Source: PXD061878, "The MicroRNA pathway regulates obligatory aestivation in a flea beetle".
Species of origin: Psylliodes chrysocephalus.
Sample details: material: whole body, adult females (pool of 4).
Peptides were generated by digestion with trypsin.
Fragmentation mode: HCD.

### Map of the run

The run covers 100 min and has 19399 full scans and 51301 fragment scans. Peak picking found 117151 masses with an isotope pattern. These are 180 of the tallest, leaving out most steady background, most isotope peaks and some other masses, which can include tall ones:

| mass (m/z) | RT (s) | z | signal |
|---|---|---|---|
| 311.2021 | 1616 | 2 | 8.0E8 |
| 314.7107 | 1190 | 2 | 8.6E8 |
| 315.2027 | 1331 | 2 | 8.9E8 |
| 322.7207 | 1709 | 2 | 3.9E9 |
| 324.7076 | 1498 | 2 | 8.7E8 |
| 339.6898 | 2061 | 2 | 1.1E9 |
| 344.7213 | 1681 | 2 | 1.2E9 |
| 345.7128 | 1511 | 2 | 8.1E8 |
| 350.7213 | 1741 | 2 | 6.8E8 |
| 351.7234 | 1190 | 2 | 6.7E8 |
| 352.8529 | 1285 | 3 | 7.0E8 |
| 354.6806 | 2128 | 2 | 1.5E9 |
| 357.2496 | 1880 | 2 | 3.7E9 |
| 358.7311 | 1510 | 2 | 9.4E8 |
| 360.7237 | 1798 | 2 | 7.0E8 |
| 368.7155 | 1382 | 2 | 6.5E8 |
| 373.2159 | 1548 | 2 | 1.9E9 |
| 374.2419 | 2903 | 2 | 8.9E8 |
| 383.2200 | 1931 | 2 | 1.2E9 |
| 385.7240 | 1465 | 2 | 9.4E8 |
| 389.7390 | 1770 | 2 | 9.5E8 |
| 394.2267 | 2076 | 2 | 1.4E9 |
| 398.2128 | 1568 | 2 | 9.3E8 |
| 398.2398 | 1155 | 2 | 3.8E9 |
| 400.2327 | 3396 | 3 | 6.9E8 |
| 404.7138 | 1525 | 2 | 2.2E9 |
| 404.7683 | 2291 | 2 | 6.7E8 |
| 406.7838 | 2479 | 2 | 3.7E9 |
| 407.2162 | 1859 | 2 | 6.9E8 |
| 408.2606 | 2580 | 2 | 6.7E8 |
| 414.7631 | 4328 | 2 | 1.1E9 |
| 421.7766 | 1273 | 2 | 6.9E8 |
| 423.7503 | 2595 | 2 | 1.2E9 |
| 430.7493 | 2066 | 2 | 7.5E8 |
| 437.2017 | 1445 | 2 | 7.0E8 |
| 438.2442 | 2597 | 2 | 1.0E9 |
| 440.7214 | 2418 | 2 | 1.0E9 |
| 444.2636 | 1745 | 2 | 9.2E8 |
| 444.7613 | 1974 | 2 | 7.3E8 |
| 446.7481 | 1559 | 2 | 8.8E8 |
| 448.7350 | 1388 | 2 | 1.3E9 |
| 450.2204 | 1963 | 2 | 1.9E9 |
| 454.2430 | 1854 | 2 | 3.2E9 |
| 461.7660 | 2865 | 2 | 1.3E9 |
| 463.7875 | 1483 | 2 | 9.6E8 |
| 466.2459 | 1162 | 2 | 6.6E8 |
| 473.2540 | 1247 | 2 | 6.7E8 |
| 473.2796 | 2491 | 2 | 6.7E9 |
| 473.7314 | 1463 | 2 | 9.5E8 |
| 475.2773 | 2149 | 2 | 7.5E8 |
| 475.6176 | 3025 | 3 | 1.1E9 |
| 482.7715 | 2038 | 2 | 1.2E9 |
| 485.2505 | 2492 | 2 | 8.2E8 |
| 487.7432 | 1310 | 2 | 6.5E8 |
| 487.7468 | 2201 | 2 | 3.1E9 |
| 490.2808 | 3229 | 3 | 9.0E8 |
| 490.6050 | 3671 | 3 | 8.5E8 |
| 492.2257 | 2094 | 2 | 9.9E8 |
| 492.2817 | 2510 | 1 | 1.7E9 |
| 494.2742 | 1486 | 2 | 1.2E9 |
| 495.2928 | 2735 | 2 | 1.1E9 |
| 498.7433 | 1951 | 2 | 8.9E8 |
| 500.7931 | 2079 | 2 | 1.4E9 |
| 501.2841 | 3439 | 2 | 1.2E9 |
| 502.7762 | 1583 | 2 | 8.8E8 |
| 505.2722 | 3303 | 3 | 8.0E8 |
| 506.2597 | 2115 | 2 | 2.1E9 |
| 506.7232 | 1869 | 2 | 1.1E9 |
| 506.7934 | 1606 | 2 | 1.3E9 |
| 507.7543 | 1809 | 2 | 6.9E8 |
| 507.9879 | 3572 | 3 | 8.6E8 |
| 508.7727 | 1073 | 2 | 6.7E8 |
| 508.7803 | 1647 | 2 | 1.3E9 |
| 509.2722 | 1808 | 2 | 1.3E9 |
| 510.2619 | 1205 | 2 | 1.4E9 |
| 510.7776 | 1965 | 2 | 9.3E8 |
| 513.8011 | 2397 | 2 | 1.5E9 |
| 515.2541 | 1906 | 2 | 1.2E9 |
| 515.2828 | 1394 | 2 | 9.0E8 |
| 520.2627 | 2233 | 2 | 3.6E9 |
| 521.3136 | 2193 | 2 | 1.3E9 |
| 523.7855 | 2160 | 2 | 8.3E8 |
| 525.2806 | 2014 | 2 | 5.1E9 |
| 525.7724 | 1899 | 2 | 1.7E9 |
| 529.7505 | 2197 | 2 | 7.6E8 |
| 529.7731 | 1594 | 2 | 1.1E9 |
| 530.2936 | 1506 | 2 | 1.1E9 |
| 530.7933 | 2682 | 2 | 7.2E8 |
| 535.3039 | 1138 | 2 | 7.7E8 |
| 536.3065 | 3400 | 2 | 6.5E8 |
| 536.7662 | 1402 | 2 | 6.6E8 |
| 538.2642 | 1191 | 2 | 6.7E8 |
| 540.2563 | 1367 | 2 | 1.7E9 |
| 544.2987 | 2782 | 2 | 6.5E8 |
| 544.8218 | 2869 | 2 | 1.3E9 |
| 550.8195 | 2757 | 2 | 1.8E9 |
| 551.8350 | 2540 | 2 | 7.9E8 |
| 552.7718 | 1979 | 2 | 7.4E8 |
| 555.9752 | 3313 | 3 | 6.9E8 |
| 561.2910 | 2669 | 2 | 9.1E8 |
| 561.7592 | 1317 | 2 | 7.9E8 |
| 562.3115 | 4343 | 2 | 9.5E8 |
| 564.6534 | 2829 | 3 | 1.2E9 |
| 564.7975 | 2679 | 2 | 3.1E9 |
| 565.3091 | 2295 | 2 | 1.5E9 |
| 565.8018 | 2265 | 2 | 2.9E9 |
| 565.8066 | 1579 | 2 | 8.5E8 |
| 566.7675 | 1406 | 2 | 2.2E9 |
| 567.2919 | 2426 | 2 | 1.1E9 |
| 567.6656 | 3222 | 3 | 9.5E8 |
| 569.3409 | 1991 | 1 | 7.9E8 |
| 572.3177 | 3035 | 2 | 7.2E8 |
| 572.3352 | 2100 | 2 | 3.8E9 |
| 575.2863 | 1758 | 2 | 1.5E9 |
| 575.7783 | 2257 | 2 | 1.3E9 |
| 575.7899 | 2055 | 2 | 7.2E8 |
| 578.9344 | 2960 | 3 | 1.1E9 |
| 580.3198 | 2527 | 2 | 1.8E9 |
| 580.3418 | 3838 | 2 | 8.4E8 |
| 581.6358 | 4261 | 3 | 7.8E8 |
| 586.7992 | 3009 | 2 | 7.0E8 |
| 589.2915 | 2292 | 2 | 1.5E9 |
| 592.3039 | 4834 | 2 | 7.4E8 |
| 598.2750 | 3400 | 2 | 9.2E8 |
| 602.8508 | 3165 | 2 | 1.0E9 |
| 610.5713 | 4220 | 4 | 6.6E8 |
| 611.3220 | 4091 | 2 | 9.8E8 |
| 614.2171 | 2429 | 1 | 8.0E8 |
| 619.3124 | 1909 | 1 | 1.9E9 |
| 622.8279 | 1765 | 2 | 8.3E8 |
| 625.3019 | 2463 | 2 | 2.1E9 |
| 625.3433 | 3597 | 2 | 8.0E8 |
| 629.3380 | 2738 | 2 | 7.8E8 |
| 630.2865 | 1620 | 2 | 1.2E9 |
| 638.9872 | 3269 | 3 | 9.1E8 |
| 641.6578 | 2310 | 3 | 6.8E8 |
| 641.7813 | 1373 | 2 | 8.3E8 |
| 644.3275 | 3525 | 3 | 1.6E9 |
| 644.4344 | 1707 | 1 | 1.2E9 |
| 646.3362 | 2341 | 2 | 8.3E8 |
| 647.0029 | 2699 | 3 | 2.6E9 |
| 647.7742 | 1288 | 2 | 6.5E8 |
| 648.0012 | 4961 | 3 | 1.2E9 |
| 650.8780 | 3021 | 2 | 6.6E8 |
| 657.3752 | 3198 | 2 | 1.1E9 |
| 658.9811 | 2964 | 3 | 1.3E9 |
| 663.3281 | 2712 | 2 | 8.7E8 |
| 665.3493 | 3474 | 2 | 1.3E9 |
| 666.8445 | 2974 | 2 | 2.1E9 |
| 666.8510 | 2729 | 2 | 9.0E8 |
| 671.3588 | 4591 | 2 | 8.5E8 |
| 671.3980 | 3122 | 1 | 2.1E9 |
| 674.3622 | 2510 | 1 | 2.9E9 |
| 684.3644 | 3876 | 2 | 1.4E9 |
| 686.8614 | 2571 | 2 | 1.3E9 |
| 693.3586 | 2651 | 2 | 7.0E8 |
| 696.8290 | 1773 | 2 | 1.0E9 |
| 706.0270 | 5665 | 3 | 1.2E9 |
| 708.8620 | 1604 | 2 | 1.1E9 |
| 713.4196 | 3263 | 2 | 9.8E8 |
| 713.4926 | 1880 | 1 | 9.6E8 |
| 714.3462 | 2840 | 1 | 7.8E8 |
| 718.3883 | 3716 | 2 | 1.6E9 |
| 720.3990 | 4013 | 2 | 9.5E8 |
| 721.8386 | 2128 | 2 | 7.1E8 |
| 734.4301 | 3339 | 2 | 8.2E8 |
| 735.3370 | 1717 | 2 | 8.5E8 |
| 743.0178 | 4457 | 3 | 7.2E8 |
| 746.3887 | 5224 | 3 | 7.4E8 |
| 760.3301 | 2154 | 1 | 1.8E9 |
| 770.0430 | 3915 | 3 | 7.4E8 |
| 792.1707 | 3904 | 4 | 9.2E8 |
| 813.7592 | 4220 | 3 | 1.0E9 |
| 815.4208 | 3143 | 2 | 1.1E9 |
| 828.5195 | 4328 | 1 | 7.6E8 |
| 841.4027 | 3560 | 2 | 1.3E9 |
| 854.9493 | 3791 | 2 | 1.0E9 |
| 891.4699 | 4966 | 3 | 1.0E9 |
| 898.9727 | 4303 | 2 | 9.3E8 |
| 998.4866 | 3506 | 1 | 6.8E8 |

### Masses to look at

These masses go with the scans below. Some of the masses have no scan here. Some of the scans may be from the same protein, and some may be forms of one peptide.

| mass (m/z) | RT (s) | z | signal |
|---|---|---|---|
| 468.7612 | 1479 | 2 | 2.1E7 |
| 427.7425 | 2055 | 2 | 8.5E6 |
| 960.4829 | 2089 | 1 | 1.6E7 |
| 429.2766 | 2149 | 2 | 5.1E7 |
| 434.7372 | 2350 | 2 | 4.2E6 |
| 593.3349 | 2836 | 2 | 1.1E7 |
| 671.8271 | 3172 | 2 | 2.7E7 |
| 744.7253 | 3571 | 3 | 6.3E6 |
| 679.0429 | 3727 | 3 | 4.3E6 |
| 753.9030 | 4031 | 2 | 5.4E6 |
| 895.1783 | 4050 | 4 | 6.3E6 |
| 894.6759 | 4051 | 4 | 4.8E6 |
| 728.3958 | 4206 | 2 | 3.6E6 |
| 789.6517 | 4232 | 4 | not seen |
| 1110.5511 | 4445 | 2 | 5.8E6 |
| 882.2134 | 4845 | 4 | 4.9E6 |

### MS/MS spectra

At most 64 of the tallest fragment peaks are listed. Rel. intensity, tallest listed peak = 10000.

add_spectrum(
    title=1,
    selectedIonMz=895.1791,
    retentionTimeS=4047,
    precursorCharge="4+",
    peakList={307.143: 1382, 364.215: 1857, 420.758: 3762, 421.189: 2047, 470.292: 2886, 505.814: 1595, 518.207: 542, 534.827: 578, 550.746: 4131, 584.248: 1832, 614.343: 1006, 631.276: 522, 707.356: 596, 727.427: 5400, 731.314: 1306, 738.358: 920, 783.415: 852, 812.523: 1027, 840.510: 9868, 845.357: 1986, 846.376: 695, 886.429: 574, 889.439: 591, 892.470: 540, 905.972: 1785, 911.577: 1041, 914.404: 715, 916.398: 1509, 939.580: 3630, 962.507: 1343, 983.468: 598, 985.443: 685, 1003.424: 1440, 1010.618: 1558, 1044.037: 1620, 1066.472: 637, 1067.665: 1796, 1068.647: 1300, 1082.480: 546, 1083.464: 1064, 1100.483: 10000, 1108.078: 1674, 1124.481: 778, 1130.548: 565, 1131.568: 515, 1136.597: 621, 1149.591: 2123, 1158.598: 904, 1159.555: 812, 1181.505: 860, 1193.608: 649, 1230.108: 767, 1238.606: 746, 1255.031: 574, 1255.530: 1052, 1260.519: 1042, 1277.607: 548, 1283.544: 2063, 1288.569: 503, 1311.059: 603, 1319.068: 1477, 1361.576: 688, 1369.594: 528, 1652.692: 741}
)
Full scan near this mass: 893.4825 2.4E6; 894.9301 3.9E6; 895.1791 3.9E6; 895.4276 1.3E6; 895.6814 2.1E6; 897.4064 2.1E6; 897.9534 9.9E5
Matches:
- RPFGVGLLVAGFDDTGAHIYQTC(cam)PSANFYNC(cam)K isolated at M+2 | confident
From: Proteasome subunit alpha type (PSYICH_LOCUS2508, A0A9P0G5Y6)
Annotated peaks:
- y(2), 307.143
- y(3), 421.189
- y(4), 584.248
- y(5), 731.314
- y(6), 845.357
- y(7), 916.398
- y(8), 1003.424
- y(9), 1100.483
- y(9)++, 550.746
- y(10), 1260.519
- y(11), 1361.576
- y(13), 1652.692
- y(18)++, 1066.472
- y(20)++, 1181.505
- y(21)++, 1255.031
- y(22)++, 1283.544
- y(23)++, 1319.068
- b(6), 614.343
- b(7), 727.427
- b(7)++, 364.215
- b(8), 840.510
- b(8)++, 420.758
- b(9), 939.580
- b(9)++, 470.292
- b(10), 1010.618
- b(10)++, 505.814
- b(18)++, 905.972
- b(19)++, 962.507
- b(20)++, 1044.037
- b(21)++, 1108.078
- b(22)++, 1158.598
- b(23)++, 1238.606
- y(9)-H2O, 1082.480
- y(9)-NH3, 1083.464
- b(22)-H2O++, 1149.591
- b(23)-NH3++, 1230.108
- y(21)++ M+1, 1255.530

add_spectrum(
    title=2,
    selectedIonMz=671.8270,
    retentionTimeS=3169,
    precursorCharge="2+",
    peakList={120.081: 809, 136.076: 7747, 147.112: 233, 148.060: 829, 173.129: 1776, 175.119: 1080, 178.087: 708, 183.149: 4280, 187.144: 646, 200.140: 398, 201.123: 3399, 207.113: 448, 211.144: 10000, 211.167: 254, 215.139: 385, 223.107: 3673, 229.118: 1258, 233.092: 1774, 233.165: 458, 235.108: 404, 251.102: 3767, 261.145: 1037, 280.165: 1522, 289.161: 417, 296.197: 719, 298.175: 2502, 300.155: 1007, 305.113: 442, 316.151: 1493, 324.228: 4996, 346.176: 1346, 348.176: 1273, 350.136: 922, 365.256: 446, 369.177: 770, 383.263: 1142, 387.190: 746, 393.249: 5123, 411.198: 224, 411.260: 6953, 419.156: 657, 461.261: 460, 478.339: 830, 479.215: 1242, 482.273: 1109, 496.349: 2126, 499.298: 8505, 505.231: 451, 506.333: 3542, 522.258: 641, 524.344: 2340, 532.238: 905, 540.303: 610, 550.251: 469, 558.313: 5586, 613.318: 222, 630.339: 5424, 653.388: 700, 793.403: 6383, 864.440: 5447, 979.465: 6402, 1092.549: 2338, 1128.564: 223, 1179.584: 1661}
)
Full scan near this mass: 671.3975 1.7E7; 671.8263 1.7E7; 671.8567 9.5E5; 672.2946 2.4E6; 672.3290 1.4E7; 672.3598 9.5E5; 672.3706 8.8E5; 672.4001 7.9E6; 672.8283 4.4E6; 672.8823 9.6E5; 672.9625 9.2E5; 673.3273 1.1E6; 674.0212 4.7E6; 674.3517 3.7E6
Matches:
- YSLDAYMPLNR | confident
From: Proteasome subunit alpha type (PSYICH_LOCUS2508, A0A9P0G5Y6)
Annotated peaks:
- y(1), 175.119
- y(2), 289.161
- y(4), 499.298
- y(5), 630.339
- y(6), 793.403
- y(7), 864.440
- y(8), 979.465
- y(9), 1092.549
- y(10), 1179.584
- b(2), 251.102
- b(4), 479.215
- b(5), 550.251
- y(4)-NH3, 482.273
- y(5)-NH3, 613.318
- b(2)-H2O, 233.092
- b(3)-H2O, 346.176
- b(5)-H2O, 532.238
- a(2), 223.107
- a(5), 522.258
- int SL-CO, 173.129
- int PL-CO, 183.149
- int SL, 201.123
- int AY-CO, 207.113
- int PL, 211.144
- int LD, 229.118
- int AY, 235.108
- int LDA, 300.155
- int SLD, 316.151
- int DAY, 350.136
- int SLDA, 387.190
- immonium Y, 136.076

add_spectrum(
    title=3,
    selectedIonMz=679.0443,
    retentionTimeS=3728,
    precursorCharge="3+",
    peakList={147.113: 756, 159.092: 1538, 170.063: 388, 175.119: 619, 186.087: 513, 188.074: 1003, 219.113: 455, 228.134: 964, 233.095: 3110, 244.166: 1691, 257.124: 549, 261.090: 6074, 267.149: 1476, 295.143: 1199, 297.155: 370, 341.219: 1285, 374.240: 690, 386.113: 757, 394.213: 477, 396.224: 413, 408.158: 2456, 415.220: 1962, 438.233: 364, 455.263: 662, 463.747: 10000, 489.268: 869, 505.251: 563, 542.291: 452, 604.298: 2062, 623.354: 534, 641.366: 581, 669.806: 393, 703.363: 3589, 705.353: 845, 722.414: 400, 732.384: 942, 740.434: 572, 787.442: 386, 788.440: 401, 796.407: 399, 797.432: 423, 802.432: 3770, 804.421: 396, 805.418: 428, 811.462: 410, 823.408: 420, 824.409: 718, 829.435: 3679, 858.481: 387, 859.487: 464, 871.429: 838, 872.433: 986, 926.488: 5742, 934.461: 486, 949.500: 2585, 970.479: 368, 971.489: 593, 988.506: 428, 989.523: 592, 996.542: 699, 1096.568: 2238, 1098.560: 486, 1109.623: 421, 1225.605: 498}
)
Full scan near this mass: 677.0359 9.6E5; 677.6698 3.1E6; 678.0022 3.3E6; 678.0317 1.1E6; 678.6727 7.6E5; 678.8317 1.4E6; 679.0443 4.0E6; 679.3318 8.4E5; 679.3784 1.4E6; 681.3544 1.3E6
Matches:
- AGVNISVVAGQLPPGAVAQMR | confident
From: coproporphyrinogen oxidase (PSYICH_LOCUS5007, A0A9P0CPK1)
Annotated peaks:
- y(1), 175.119
- y(4), 505.251
- y(7), 732.384
- y(8), 829.435
- y(8)++, 415.220
- y(9), 926.488
- y(9)++, 463.747
- b(3), 228.134
- b(5), 455.263
- b(6), 542.291
- b(7), 641.366
- b(8), 740.434
- b(9), 811.462
- b(11), 996.542
- b(12), 1109.623
- b(5)-NH3, 438.233
- b(7)-H2O, 623.354
- b(8)-H2O, 722.414
- int AGQ, 257.124
- int GQLP, 396.224

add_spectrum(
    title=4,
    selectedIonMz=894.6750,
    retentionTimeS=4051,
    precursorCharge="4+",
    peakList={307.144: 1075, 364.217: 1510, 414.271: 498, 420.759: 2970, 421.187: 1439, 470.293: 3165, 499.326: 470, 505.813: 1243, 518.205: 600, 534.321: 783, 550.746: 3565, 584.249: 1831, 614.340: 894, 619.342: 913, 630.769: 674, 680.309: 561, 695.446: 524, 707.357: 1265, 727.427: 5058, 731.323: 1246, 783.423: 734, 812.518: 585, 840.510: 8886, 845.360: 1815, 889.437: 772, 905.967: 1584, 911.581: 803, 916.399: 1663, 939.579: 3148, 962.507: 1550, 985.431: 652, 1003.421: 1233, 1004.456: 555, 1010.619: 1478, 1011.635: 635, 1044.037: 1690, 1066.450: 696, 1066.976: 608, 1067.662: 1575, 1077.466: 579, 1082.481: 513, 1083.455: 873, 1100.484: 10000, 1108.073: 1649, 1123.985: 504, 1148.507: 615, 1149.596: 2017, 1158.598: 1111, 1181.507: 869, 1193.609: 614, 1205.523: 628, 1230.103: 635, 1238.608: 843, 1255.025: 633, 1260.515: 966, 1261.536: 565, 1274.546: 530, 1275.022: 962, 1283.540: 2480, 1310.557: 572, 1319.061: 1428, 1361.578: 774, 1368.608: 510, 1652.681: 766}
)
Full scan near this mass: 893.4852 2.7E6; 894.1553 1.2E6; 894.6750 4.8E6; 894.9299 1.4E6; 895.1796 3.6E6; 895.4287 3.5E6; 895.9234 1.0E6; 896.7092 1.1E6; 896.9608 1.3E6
Matches:
- RPFGVGLLVAGFDDTGAHIYQTC(cam)PSANFYNC(cam)K | confident
From: Proteasome subunit alpha type (PSYICH_LOCUS2508, A0A9P0G5Y6)
Annotated peaks:
- y(2), 307.144
- y(3), 421.187
- y(4), 584.249
- y(5), 731.323
- y(6), 845.360
- y(7), 916.399
- y(8), 1003.421
- y(9), 1100.484
- y(9)++, 550.746
- y(10), 1260.515
- y(10)++, 630.769
- y(11), 1361.578
- y(13), 1652.681
- y(19)++, 1123.985
- y(20)++, 1181.507
- y(21)++, 1255.025
- y(22)++, 1283.540
- y(23)++, 1319.061
- y(24)++, 1368.608
- b(6), 614.340
- b(7), 727.427
- b(7)++, 364.217
- b(8), 840.510
- b(8)++, 420.759
- b(9), 939.579
- b(9)++, 470.293
- b(10), 1010.619
- b(10)++, 505.813
- b(11)++, 534.321
- b(18)++, 905.967
- b(19)++, 962.507
- b(20)++, 1044.037
- b(21)++, 1108.073
- b(22)++, 1158.598
- b(23)++, 1238.608
- y(8)-H2O, 985.431
- y(9)-H2O, 1082.481
- y(9)-NH3, 1083.455
- y(22)-H2O++, 1274.546
- y(22)-NH3++, 1275.022
- y(23)-NH3++, 1310.557
- b(22)-H2O++, 1149.596
- b(23)-NH3++, 1230.103
- a(8), 812.518
- a(9), 911.581
- int PSANFY, 680.309

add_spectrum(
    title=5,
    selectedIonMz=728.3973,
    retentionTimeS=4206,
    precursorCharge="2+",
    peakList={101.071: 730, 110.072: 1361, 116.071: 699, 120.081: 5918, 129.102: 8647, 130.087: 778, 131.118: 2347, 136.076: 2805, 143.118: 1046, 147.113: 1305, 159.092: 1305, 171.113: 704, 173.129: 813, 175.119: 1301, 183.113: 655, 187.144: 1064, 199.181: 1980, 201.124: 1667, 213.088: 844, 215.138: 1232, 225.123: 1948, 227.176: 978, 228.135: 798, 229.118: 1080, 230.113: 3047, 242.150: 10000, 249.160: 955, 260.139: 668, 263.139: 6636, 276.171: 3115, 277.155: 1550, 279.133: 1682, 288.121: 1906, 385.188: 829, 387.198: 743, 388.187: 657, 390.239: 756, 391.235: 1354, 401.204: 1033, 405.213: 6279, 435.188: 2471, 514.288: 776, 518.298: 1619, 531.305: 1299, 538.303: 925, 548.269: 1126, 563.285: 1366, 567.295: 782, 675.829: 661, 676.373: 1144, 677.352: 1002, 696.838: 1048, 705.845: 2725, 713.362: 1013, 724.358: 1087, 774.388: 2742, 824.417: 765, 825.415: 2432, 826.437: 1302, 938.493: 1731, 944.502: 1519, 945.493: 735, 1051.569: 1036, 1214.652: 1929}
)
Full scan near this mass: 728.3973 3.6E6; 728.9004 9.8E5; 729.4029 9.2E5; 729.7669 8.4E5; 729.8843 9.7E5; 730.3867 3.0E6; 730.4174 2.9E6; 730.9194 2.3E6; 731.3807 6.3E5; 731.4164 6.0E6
Matches:
- IQYLITGEFKPF | confident
From: Lipase domain-containing protein (PSYICH_LOCUS15414, A0A9P0GN48)
Annotated peaks:
- y(2), 263.139
- y(3), 391.235
- y(4), 538.303
- y(7), 825.415
- y(8), 938.493
- y(10), 1214.652
- b(2), 242.150
- b(3), 405.213
- b(4), 518.298
- b(2)-NH3, 225.123
- b(3)-NH3, 388.187
- int IT-CO, 187.144
- int LI-CO, 199.181
- int IT, 215.138
- int LI, 227.176
- int YL-CO, 249.160
- int FK, 276.171
- int YL, 277.155
- int TGE, 288.121
- int YLI, 390.239
- int ITGE, 401.204
- int TGEF, 435.188
- immonium Q, 101.071
- immonium F, 120.081
- immonium Y, 136.076

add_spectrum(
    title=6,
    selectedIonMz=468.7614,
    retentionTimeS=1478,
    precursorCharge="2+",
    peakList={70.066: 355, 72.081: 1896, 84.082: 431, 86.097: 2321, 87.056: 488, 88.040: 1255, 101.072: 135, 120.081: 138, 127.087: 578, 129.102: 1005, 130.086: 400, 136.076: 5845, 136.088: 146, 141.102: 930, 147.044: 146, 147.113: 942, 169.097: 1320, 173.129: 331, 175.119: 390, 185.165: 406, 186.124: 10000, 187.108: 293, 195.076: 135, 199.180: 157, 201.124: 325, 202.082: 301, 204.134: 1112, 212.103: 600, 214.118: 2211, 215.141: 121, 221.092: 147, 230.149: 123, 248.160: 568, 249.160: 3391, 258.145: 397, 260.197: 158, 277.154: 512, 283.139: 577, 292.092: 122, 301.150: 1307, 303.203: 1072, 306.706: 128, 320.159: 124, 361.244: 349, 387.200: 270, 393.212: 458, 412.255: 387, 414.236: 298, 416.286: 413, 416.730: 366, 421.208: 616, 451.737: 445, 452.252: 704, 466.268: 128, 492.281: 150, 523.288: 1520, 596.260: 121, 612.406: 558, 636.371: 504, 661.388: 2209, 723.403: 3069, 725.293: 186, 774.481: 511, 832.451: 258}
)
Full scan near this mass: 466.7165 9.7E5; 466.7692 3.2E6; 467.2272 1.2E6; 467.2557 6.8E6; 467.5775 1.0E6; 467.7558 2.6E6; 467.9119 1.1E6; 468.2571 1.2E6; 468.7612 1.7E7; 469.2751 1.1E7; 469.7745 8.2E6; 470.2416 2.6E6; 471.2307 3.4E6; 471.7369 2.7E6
Matches:
- NVSIGYVGK | confident
From: Proteasome subunit alpha type (PSYICH_LOCUS2508, A0A9P0G5Y6)
Annotated peaks:
- y(1), 147.113
- y(2), 204.134
- y(3), 303.203
- y(4), 466.268
- y(5), 523.288
- y(6), 636.371
- y(7), 723.403
- b(2), 214.118
- b(3), 301.150
- b(4), 414.236
- y(1)-H2O, 129.102
- y(1)-NH3, 130.086
- y(2)-NH3, 187.108
- b(3)-H2O, 283.139
- a(1), 87.056
- a(2), 186.124
- int SI-CO, 173.129
- int SI, 201.124
- int GY, 221.092
- int SIG, 258.145
- int GYV, 320.159
- int SIGY, 421.208
- immonium V, 72.081
- immonium K-NH3, 84.082
- immonium L/I, 86.097
- immonium Y, 136.076

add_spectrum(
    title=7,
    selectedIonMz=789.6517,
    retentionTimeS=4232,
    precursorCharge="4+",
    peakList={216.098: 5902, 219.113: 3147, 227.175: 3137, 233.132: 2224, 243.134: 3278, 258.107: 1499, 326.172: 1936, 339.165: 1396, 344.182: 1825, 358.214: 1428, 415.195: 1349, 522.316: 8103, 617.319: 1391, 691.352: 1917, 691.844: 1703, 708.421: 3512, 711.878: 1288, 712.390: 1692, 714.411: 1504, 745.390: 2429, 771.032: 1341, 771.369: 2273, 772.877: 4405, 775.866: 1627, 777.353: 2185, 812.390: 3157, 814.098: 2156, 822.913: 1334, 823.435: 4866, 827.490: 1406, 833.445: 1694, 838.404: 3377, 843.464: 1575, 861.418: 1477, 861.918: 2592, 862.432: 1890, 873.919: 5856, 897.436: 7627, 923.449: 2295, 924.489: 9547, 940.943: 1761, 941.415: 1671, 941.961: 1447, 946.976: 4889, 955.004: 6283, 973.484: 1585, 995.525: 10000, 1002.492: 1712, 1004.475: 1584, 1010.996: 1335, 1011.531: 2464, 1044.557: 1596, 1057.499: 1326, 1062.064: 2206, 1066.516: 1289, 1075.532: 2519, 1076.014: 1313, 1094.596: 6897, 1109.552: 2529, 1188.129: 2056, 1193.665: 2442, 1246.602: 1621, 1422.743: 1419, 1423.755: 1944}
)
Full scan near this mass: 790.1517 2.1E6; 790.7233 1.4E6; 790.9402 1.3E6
Matches:
- TNPVGFVSGFHEPGGLYMAVVATDSVPHLR isolated at M+1 | probable
From: Lipase domain-containing protein (PSYICH_LOCUS15414, A0A9P0GN48)
Annotated peaks:
- y(4), 522.316
- y(6), 708.421
- y(7), 823.435
- y(8), 924.489
- y(9), 995.525
- y(10), 1094.596
- y(11), 1193.665
- b(2), 216.098

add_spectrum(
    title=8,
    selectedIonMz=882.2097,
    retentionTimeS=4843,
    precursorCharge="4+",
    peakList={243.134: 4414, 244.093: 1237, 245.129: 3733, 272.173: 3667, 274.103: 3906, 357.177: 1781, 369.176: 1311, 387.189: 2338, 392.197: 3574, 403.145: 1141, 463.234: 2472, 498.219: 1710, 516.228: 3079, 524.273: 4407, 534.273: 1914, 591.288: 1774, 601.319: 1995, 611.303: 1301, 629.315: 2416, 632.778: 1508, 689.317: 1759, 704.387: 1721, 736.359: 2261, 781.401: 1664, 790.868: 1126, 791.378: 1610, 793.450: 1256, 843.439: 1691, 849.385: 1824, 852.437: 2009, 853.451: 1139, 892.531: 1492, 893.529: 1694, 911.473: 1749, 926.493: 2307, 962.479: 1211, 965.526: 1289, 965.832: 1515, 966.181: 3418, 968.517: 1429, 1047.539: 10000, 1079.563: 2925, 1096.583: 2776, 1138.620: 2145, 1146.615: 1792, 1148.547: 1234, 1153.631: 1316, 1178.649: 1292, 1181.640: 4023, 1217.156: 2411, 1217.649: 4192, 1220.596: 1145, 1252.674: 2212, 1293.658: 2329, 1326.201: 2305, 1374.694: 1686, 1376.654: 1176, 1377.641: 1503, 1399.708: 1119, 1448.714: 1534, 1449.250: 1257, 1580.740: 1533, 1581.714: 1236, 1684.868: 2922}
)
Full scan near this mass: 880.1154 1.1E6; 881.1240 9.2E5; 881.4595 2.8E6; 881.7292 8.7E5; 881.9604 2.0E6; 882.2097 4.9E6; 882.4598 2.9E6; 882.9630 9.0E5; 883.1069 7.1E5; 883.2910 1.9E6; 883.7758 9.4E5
Matches:
- LESGELPFFAAGISAVIHPVNPMVPTIHFNYR isolated at M+2 | confident
From: coproporphyrinogen oxidase (PSYICH_LOCUS5007, A0A9P0CPK1)
Annotated peaks:
- y(5), 736.359
- y(8), 1047.539
- y(8)++, 524.273
- y(9), 1146.615
- y(11), 1374.694
- y(14), 1684.868
- y(15)++, 911.473
- y(19)++, 1096.583
- y(21)++, 1181.640
- y(22)++, 1217.156
- y(23)++, 1252.674
- y(24)++, 1326.201
- y(25)++, 1399.708
- y(26)+++, 965.832
- b(2), 243.134
- b(4), 387.189
- b(5), 516.228
- b(6), 629.315
- b(4)-H2O, 369.176
- b(5)-H2O, 498.219
- b(6)-H2O, 611.303
- a(6), 601.319
- int PF, 245.129
- int ESG, 274.103
- int PFF, 392.197
- int ESGE, 403.145
- int PFFA, 463.234
- int PFFAA, 534.273
- y(22)++ M+1, 1217.649

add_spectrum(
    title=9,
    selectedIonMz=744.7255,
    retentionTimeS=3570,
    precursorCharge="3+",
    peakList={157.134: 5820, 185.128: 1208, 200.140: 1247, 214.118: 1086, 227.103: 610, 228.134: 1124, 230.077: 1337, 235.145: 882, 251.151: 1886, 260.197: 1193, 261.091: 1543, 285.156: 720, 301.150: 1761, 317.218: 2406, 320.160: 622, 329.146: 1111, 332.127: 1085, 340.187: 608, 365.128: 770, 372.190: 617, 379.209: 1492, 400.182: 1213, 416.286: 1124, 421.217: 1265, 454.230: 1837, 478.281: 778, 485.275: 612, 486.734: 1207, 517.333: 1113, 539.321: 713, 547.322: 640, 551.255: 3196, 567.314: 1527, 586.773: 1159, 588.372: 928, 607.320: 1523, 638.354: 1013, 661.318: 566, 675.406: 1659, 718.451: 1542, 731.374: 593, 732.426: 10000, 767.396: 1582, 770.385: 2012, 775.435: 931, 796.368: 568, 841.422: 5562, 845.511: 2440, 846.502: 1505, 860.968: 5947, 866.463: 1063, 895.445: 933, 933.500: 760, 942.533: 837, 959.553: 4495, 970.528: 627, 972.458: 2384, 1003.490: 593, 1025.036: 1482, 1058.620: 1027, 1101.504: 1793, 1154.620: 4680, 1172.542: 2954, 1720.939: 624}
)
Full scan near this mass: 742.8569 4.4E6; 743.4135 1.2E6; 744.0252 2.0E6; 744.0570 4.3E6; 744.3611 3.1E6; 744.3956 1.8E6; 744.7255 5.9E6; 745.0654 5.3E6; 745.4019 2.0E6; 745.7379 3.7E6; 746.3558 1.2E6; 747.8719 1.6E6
Matches:
- LHQVEYAMEAVNLGSATVGLK isolated at M+2 | confident
From: Proteasome subunit alpha type (PSYICH_LOCUS2508, A0A9P0G5Y6)
Annotated peaks:
- y(2), 260.197
- y(3), 317.218
- y(4), 416.286
- y(5), 517.333
- y(6), 588.372
- y(7), 675.406
- y(8), 732.426
- y(9), 845.511
- y(10), 959.553
- y(11), 1058.620
- b(2), 251.151
- b(3), 379.209
- b(4), 478.281
- b(5), 607.320
- b(6), 770.385
- b(7), 841.422
- b(7)++, 421.217
- b(8), 972.458
- b(8)++, 486.734
- b(9), 1101.504
- b(9)++, 551.255
- b(10), 1172.542
- b(10)++, 586.773
- y(10)-NH3, 942.533
- int QV-CO, 200.140
- int VN, 214.118
- int QV, 228.134
- int ME, 261.091
- int AVN, 285.156
- int AME, 332.127
- int NLGS, 372.190

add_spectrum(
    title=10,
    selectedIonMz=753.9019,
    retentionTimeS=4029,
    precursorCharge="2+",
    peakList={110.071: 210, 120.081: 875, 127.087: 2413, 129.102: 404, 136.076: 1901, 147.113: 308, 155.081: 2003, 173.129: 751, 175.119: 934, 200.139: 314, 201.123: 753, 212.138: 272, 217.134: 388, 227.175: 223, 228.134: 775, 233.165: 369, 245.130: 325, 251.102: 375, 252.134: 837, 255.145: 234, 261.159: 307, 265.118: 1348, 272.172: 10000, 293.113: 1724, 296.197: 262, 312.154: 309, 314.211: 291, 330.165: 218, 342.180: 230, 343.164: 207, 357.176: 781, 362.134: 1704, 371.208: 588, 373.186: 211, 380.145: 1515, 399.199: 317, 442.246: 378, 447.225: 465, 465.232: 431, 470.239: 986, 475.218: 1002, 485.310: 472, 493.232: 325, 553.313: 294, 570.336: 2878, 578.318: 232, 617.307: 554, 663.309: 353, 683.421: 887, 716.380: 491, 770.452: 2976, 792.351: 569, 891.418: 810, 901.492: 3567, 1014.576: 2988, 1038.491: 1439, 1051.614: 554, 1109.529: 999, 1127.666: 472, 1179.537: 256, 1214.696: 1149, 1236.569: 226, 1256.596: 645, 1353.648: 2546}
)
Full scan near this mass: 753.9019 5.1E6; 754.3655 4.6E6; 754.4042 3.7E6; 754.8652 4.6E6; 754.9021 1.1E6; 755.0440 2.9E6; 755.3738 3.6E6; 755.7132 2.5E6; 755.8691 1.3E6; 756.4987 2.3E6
Matches:
- YESILMSLPLNAR | confident
From: coproporphyrinogen oxidase (PSYICH_LOCUS5007, A0A9P0CPK1)
Annotated peaks:
- y(1), 175.119
- y(5), 570.336
- y(6), 683.421
- y(7), 770.452
- y(8), 901.492
- y(9), 1014.576
- y(10), 1127.666
- y(11), 1214.696
- b(2), 293.113
- b(3), 380.145
- b(4), 493.232
- y(5)-NH3, 553.313
- y(8)-H2O++, 442.246
- b(3)-H2O, 362.134
- b(4)-H2O, 475.218
- a(2), 265.118
- a(4), 465.232
- int SI-CO, 173.129
- int LN-CO, 200.139
- int SI, 201.123
- int IL, 227.175
- int LN, 228.134
- int LM, 245.130
- int ESI-H2O, 312.154
- int ESI, 330.165
- immonium Y, 136.076

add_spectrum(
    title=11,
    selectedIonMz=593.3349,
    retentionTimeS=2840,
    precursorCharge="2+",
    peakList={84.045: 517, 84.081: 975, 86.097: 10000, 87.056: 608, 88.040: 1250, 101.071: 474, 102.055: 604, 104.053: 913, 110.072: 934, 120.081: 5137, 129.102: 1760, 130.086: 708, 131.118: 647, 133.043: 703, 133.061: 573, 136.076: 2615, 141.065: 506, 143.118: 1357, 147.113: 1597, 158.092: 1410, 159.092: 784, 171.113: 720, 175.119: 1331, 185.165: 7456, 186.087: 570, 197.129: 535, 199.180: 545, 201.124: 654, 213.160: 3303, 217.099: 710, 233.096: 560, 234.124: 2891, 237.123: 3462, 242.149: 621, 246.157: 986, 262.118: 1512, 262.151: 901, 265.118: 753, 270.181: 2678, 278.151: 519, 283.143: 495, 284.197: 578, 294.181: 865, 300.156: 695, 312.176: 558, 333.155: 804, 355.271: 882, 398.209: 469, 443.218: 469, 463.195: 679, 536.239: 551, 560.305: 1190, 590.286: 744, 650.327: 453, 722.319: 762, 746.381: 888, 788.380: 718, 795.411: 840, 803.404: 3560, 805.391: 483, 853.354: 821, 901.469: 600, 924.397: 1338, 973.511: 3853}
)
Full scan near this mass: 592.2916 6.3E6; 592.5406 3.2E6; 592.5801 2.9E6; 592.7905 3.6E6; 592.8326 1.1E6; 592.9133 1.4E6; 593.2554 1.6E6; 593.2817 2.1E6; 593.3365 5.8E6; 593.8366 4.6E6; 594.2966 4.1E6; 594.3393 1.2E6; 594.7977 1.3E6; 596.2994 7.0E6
Matches:
- LVGIGWGENIK | confident
From: Large ribosomal subunit protein mL44 (PSYICH_LOCUS10737, A0A9P0GC48)
Annotated peaks:
- y(1), 147.113
- y(5), 560.305
- y(6), 746.381
- y(7), 803.404
- y(9), 973.511
- b(2), 213.160
- b(3), 270.181
- y(1)-H2O, 129.102
- y(1)-NH3, 130.086
- a(2), 185.165
- int GI-CO, 143.118
- int GI, 171.113
- immonium E-H2O, 84.045
- immonium K-NH3, 84.081
- immonium L/I, 86.097
- immonium N, 87.056
- immonium E, 102.055
- immonium W, 159.092

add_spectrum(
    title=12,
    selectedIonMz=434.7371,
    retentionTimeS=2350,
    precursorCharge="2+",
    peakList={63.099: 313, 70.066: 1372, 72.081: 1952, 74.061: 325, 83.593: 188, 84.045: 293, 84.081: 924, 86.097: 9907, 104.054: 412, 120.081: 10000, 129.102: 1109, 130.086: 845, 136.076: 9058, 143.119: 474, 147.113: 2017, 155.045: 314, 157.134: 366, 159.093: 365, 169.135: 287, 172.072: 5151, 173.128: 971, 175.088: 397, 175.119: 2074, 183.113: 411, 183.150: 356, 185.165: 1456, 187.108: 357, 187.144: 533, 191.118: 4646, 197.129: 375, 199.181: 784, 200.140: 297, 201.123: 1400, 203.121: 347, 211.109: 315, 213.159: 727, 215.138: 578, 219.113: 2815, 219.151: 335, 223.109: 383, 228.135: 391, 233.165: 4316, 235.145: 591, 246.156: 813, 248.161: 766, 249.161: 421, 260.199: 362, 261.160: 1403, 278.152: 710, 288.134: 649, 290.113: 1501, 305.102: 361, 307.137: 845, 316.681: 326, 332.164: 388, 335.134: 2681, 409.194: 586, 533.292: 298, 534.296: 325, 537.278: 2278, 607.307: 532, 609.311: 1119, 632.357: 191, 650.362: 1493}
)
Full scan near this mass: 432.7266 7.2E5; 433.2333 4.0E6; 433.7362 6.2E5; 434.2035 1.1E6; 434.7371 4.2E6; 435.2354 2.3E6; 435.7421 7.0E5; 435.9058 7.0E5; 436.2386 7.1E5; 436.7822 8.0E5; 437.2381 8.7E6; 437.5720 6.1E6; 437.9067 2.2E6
Matches: no confident match

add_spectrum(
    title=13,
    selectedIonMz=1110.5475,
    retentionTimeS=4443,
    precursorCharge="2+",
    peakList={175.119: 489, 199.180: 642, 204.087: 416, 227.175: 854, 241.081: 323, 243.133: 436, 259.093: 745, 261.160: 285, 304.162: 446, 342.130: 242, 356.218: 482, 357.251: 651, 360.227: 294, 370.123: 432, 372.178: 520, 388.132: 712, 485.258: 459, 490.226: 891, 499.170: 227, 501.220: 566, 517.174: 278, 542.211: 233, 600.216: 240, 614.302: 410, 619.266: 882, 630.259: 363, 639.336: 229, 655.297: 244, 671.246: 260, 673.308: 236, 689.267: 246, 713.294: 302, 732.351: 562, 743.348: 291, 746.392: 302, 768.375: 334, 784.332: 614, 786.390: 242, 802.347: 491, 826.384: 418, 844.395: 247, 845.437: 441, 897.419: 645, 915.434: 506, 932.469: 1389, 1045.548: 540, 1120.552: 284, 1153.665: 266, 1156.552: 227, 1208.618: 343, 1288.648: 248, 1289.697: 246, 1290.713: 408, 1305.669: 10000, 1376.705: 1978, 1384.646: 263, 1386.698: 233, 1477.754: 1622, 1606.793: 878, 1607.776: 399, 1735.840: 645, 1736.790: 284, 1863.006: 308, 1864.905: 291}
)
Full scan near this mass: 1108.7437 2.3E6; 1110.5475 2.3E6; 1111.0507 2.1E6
Matches:
- ILEEEETAPYLSLIEGEER | confident
From: Proteasome subunit alpha type (PSYICH_LOCUS2508, A0A9P0G5Y6)
Annotated peaks:
- y(1), 175.119
- y(2), 304.162
- y(4), 490.226
- y(5), 619.266
- y(6), 732.351
- y(7), 845.437
- y(8), 932.469
- y(9), 1045.548
- y(10), 1208.618
- y(11), 1305.669
- y(12), 1376.705
- y(13), 1477.754
- y(14), 1606.793
- y(15), 1735.840
- b(2), 227.175
- b(3), 356.218
- b(4), 485.258
- b(5), 614.302
- b(6), 743.348
- b(7), 844.395
- b(8), 915.434
- b(7)-H2O, 826.384
- b(8)-H2O, 897.419
- a(2), 199.180
- int EE-H2O, 241.081
- int LE, 243.133
- int EE, 259.093
- int EEE-H2O, 370.123
- int LEE, 372.178
- int EEE, 388.132
- int LEEE, 501.220
- int EEEE, 517.174

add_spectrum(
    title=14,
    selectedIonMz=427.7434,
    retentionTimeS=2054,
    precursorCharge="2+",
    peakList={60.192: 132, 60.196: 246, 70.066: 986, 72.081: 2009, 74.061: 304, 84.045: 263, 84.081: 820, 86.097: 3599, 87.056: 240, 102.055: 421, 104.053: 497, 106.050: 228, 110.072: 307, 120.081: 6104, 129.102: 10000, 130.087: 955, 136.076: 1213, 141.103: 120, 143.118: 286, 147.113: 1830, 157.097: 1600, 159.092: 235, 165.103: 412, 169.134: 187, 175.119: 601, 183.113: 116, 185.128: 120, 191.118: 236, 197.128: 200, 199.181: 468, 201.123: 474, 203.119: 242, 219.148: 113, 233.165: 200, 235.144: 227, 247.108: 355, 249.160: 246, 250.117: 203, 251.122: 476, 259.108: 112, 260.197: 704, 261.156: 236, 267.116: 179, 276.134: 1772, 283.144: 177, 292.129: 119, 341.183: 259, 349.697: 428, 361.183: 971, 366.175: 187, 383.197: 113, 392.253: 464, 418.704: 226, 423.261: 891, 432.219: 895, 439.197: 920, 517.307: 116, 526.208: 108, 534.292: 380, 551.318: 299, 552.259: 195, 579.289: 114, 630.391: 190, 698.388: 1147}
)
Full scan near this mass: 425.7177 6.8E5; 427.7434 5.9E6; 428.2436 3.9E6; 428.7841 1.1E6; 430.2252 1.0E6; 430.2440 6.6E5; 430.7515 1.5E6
Matches:
- GVFQYIK | confident
From: Lipase domain-containing protein (PSYICH_LOCUS15414, A0A9P0GN48)
Annotated peaks:
- y(1), 147.113
- y(2), 260.197
- y(3), 423.261
- y(4), 551.318
- y(5), 698.388
- y(5)++, 349.697
- b(2), 157.097
- b(4), 432.219
- y(1)-NH3, 130.087
- y(4)-NH3, 534.292
- y(5)-NH3++, 341.183
- a(2), 129.102
- int FQ, 276.134
- int QY, 292.129
- int FQY, 439.197
- immonium V, 72.081
- immonium Q-NH3, 84.045
- immonium K-NH3, 84.081
- immonium L/I, 86.097
- immonium F, 120.081
- immonium Y, 136.076

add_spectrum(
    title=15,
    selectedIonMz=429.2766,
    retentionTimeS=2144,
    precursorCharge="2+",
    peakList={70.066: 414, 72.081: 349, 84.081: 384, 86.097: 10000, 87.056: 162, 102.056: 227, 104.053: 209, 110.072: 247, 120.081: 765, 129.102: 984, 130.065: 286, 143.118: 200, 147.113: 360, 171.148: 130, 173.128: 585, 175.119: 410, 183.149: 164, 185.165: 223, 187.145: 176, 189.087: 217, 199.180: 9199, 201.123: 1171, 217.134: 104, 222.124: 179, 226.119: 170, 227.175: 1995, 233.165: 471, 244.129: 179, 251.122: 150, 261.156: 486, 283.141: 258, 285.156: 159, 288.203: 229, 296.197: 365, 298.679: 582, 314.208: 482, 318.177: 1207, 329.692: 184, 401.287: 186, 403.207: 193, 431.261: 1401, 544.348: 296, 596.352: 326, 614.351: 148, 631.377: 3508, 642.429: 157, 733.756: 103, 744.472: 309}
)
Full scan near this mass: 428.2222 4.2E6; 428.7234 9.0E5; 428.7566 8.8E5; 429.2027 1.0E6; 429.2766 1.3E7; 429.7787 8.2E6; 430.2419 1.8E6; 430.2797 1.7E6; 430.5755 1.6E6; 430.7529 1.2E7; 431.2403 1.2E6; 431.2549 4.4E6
Matches:
- LISILGNK | confident
From: Proteasome subunit alpha type (PSYICH_LOCUS2508, A0A9P0G5Y6)
Annotated peaks:
- y(1), 147.113
- y(2), 261.156
- y(3), 318.177
- y(4), 431.261
- y(5), 544.348
- y(6), 631.377
- b(2), 227.175
- b(3), 314.208
- y(1)-H2O, 129.102
- y(2)-NH3, 244.129
- y(6)-NH3, 614.351
- b(3)-H2O, 296.197
- a(2), 199.180
- int IS-CO, 173.128
- int IS, 201.123
- int LGN, 285.156
- immonium K-NH3, 84.081
- immonium L/I, 86.097
- immonium N, 87.056

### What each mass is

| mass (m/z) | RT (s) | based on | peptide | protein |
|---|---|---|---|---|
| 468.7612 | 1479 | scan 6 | NVSIGYVGK | Proteasome subunit alpha type (A0A9P0G5Y6) |
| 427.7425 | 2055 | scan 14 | GVFQYIK | Lipase domain-containing protein (A0A9P0GN48) |
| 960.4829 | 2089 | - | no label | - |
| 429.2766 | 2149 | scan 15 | LISILGNK | Proteasome subunit alpha type (A0A9P0G5Y6) |
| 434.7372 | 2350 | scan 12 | no label | - |
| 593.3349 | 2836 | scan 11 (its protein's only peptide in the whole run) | LVGIGWGENIK | Large ribosomal subunit protein mL44 (A0A9P0GC48) (rests on one peptide) |
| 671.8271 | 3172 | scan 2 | YSLDAYMPLNR | Proteasome subunit alpha type (A0A9P0G5Y6) |
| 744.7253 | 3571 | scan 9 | LHQVEYAMEAVNLGSATVGLK isolated at M+2 | Proteasome subunit alpha type (A0A9P0G5Y6) |
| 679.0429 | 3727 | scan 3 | AGVNISVVAGQLPPGAVAQMR | coproporphyrinogen oxidase (A0A9P0CPK1) |
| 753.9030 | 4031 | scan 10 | YESILMSLPLNAR | coproporphyrinogen oxidase (A0A9P0CPK1) |
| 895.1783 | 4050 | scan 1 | RPFGVGLLVAGFDDTGAHIYQTC(cam)PSANFYNC(cam)K isolated at M+2 | Proteasome subunit alpha type (A0A9P0G5Y6) |
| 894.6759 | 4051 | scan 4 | RPFGVGLLVAGFDDTGAHIYQTC(cam)PSANFYNC(cam)K | Proteasome subunit alpha type (A0A9P0G5Y6) |
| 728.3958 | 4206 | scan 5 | IQYLITGEFKPF | Lipase domain-containing protein (A0A9P0GN48) |
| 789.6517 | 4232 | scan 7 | TNPVGFVSGFHEPGGLYMAVVATDSVPHLR isolated at M+1 | Lipase domain-containing protein (A0A9P0GN48) |
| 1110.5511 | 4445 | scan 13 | ILEEEETAPYLSLIEGEER | Proteasome subunit alpha type (A0A9P0G5Y6) |
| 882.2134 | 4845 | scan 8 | LESGELPFFAAGISAVIHPVNPMVPTIHFNYR isolated at M+2 | coproporphyrinogen oxidase (A0A9P0CPK1) |

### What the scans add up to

- Scans 1, 2, 4, 6, 9, 13 and 15: 6 peptides of Proteasome subunit alpha type (PSYICH_LOCUS2508, A0A9P0G5Y6). These scans cover residues 19-39, 97-115, 126-157, 209-217 and 223-241 of its 280 residues.
- Scans 3, 8 and 10: 3 peptides of coproporphyrinogen oxidase (PSYICH_LOCUS5007, A0A9P0CPK1). These scans cover residues 121-141, 147-178 and 329-341 of its 382 residues.
- Scans 5, 7 and 14: 3 peptides of Lipase domain-containing protein (PSYICH_LOCUS15414, A0A9P0GN48). These scans cover residues 294-300, 388-399 and 441-470 of its 538 residues.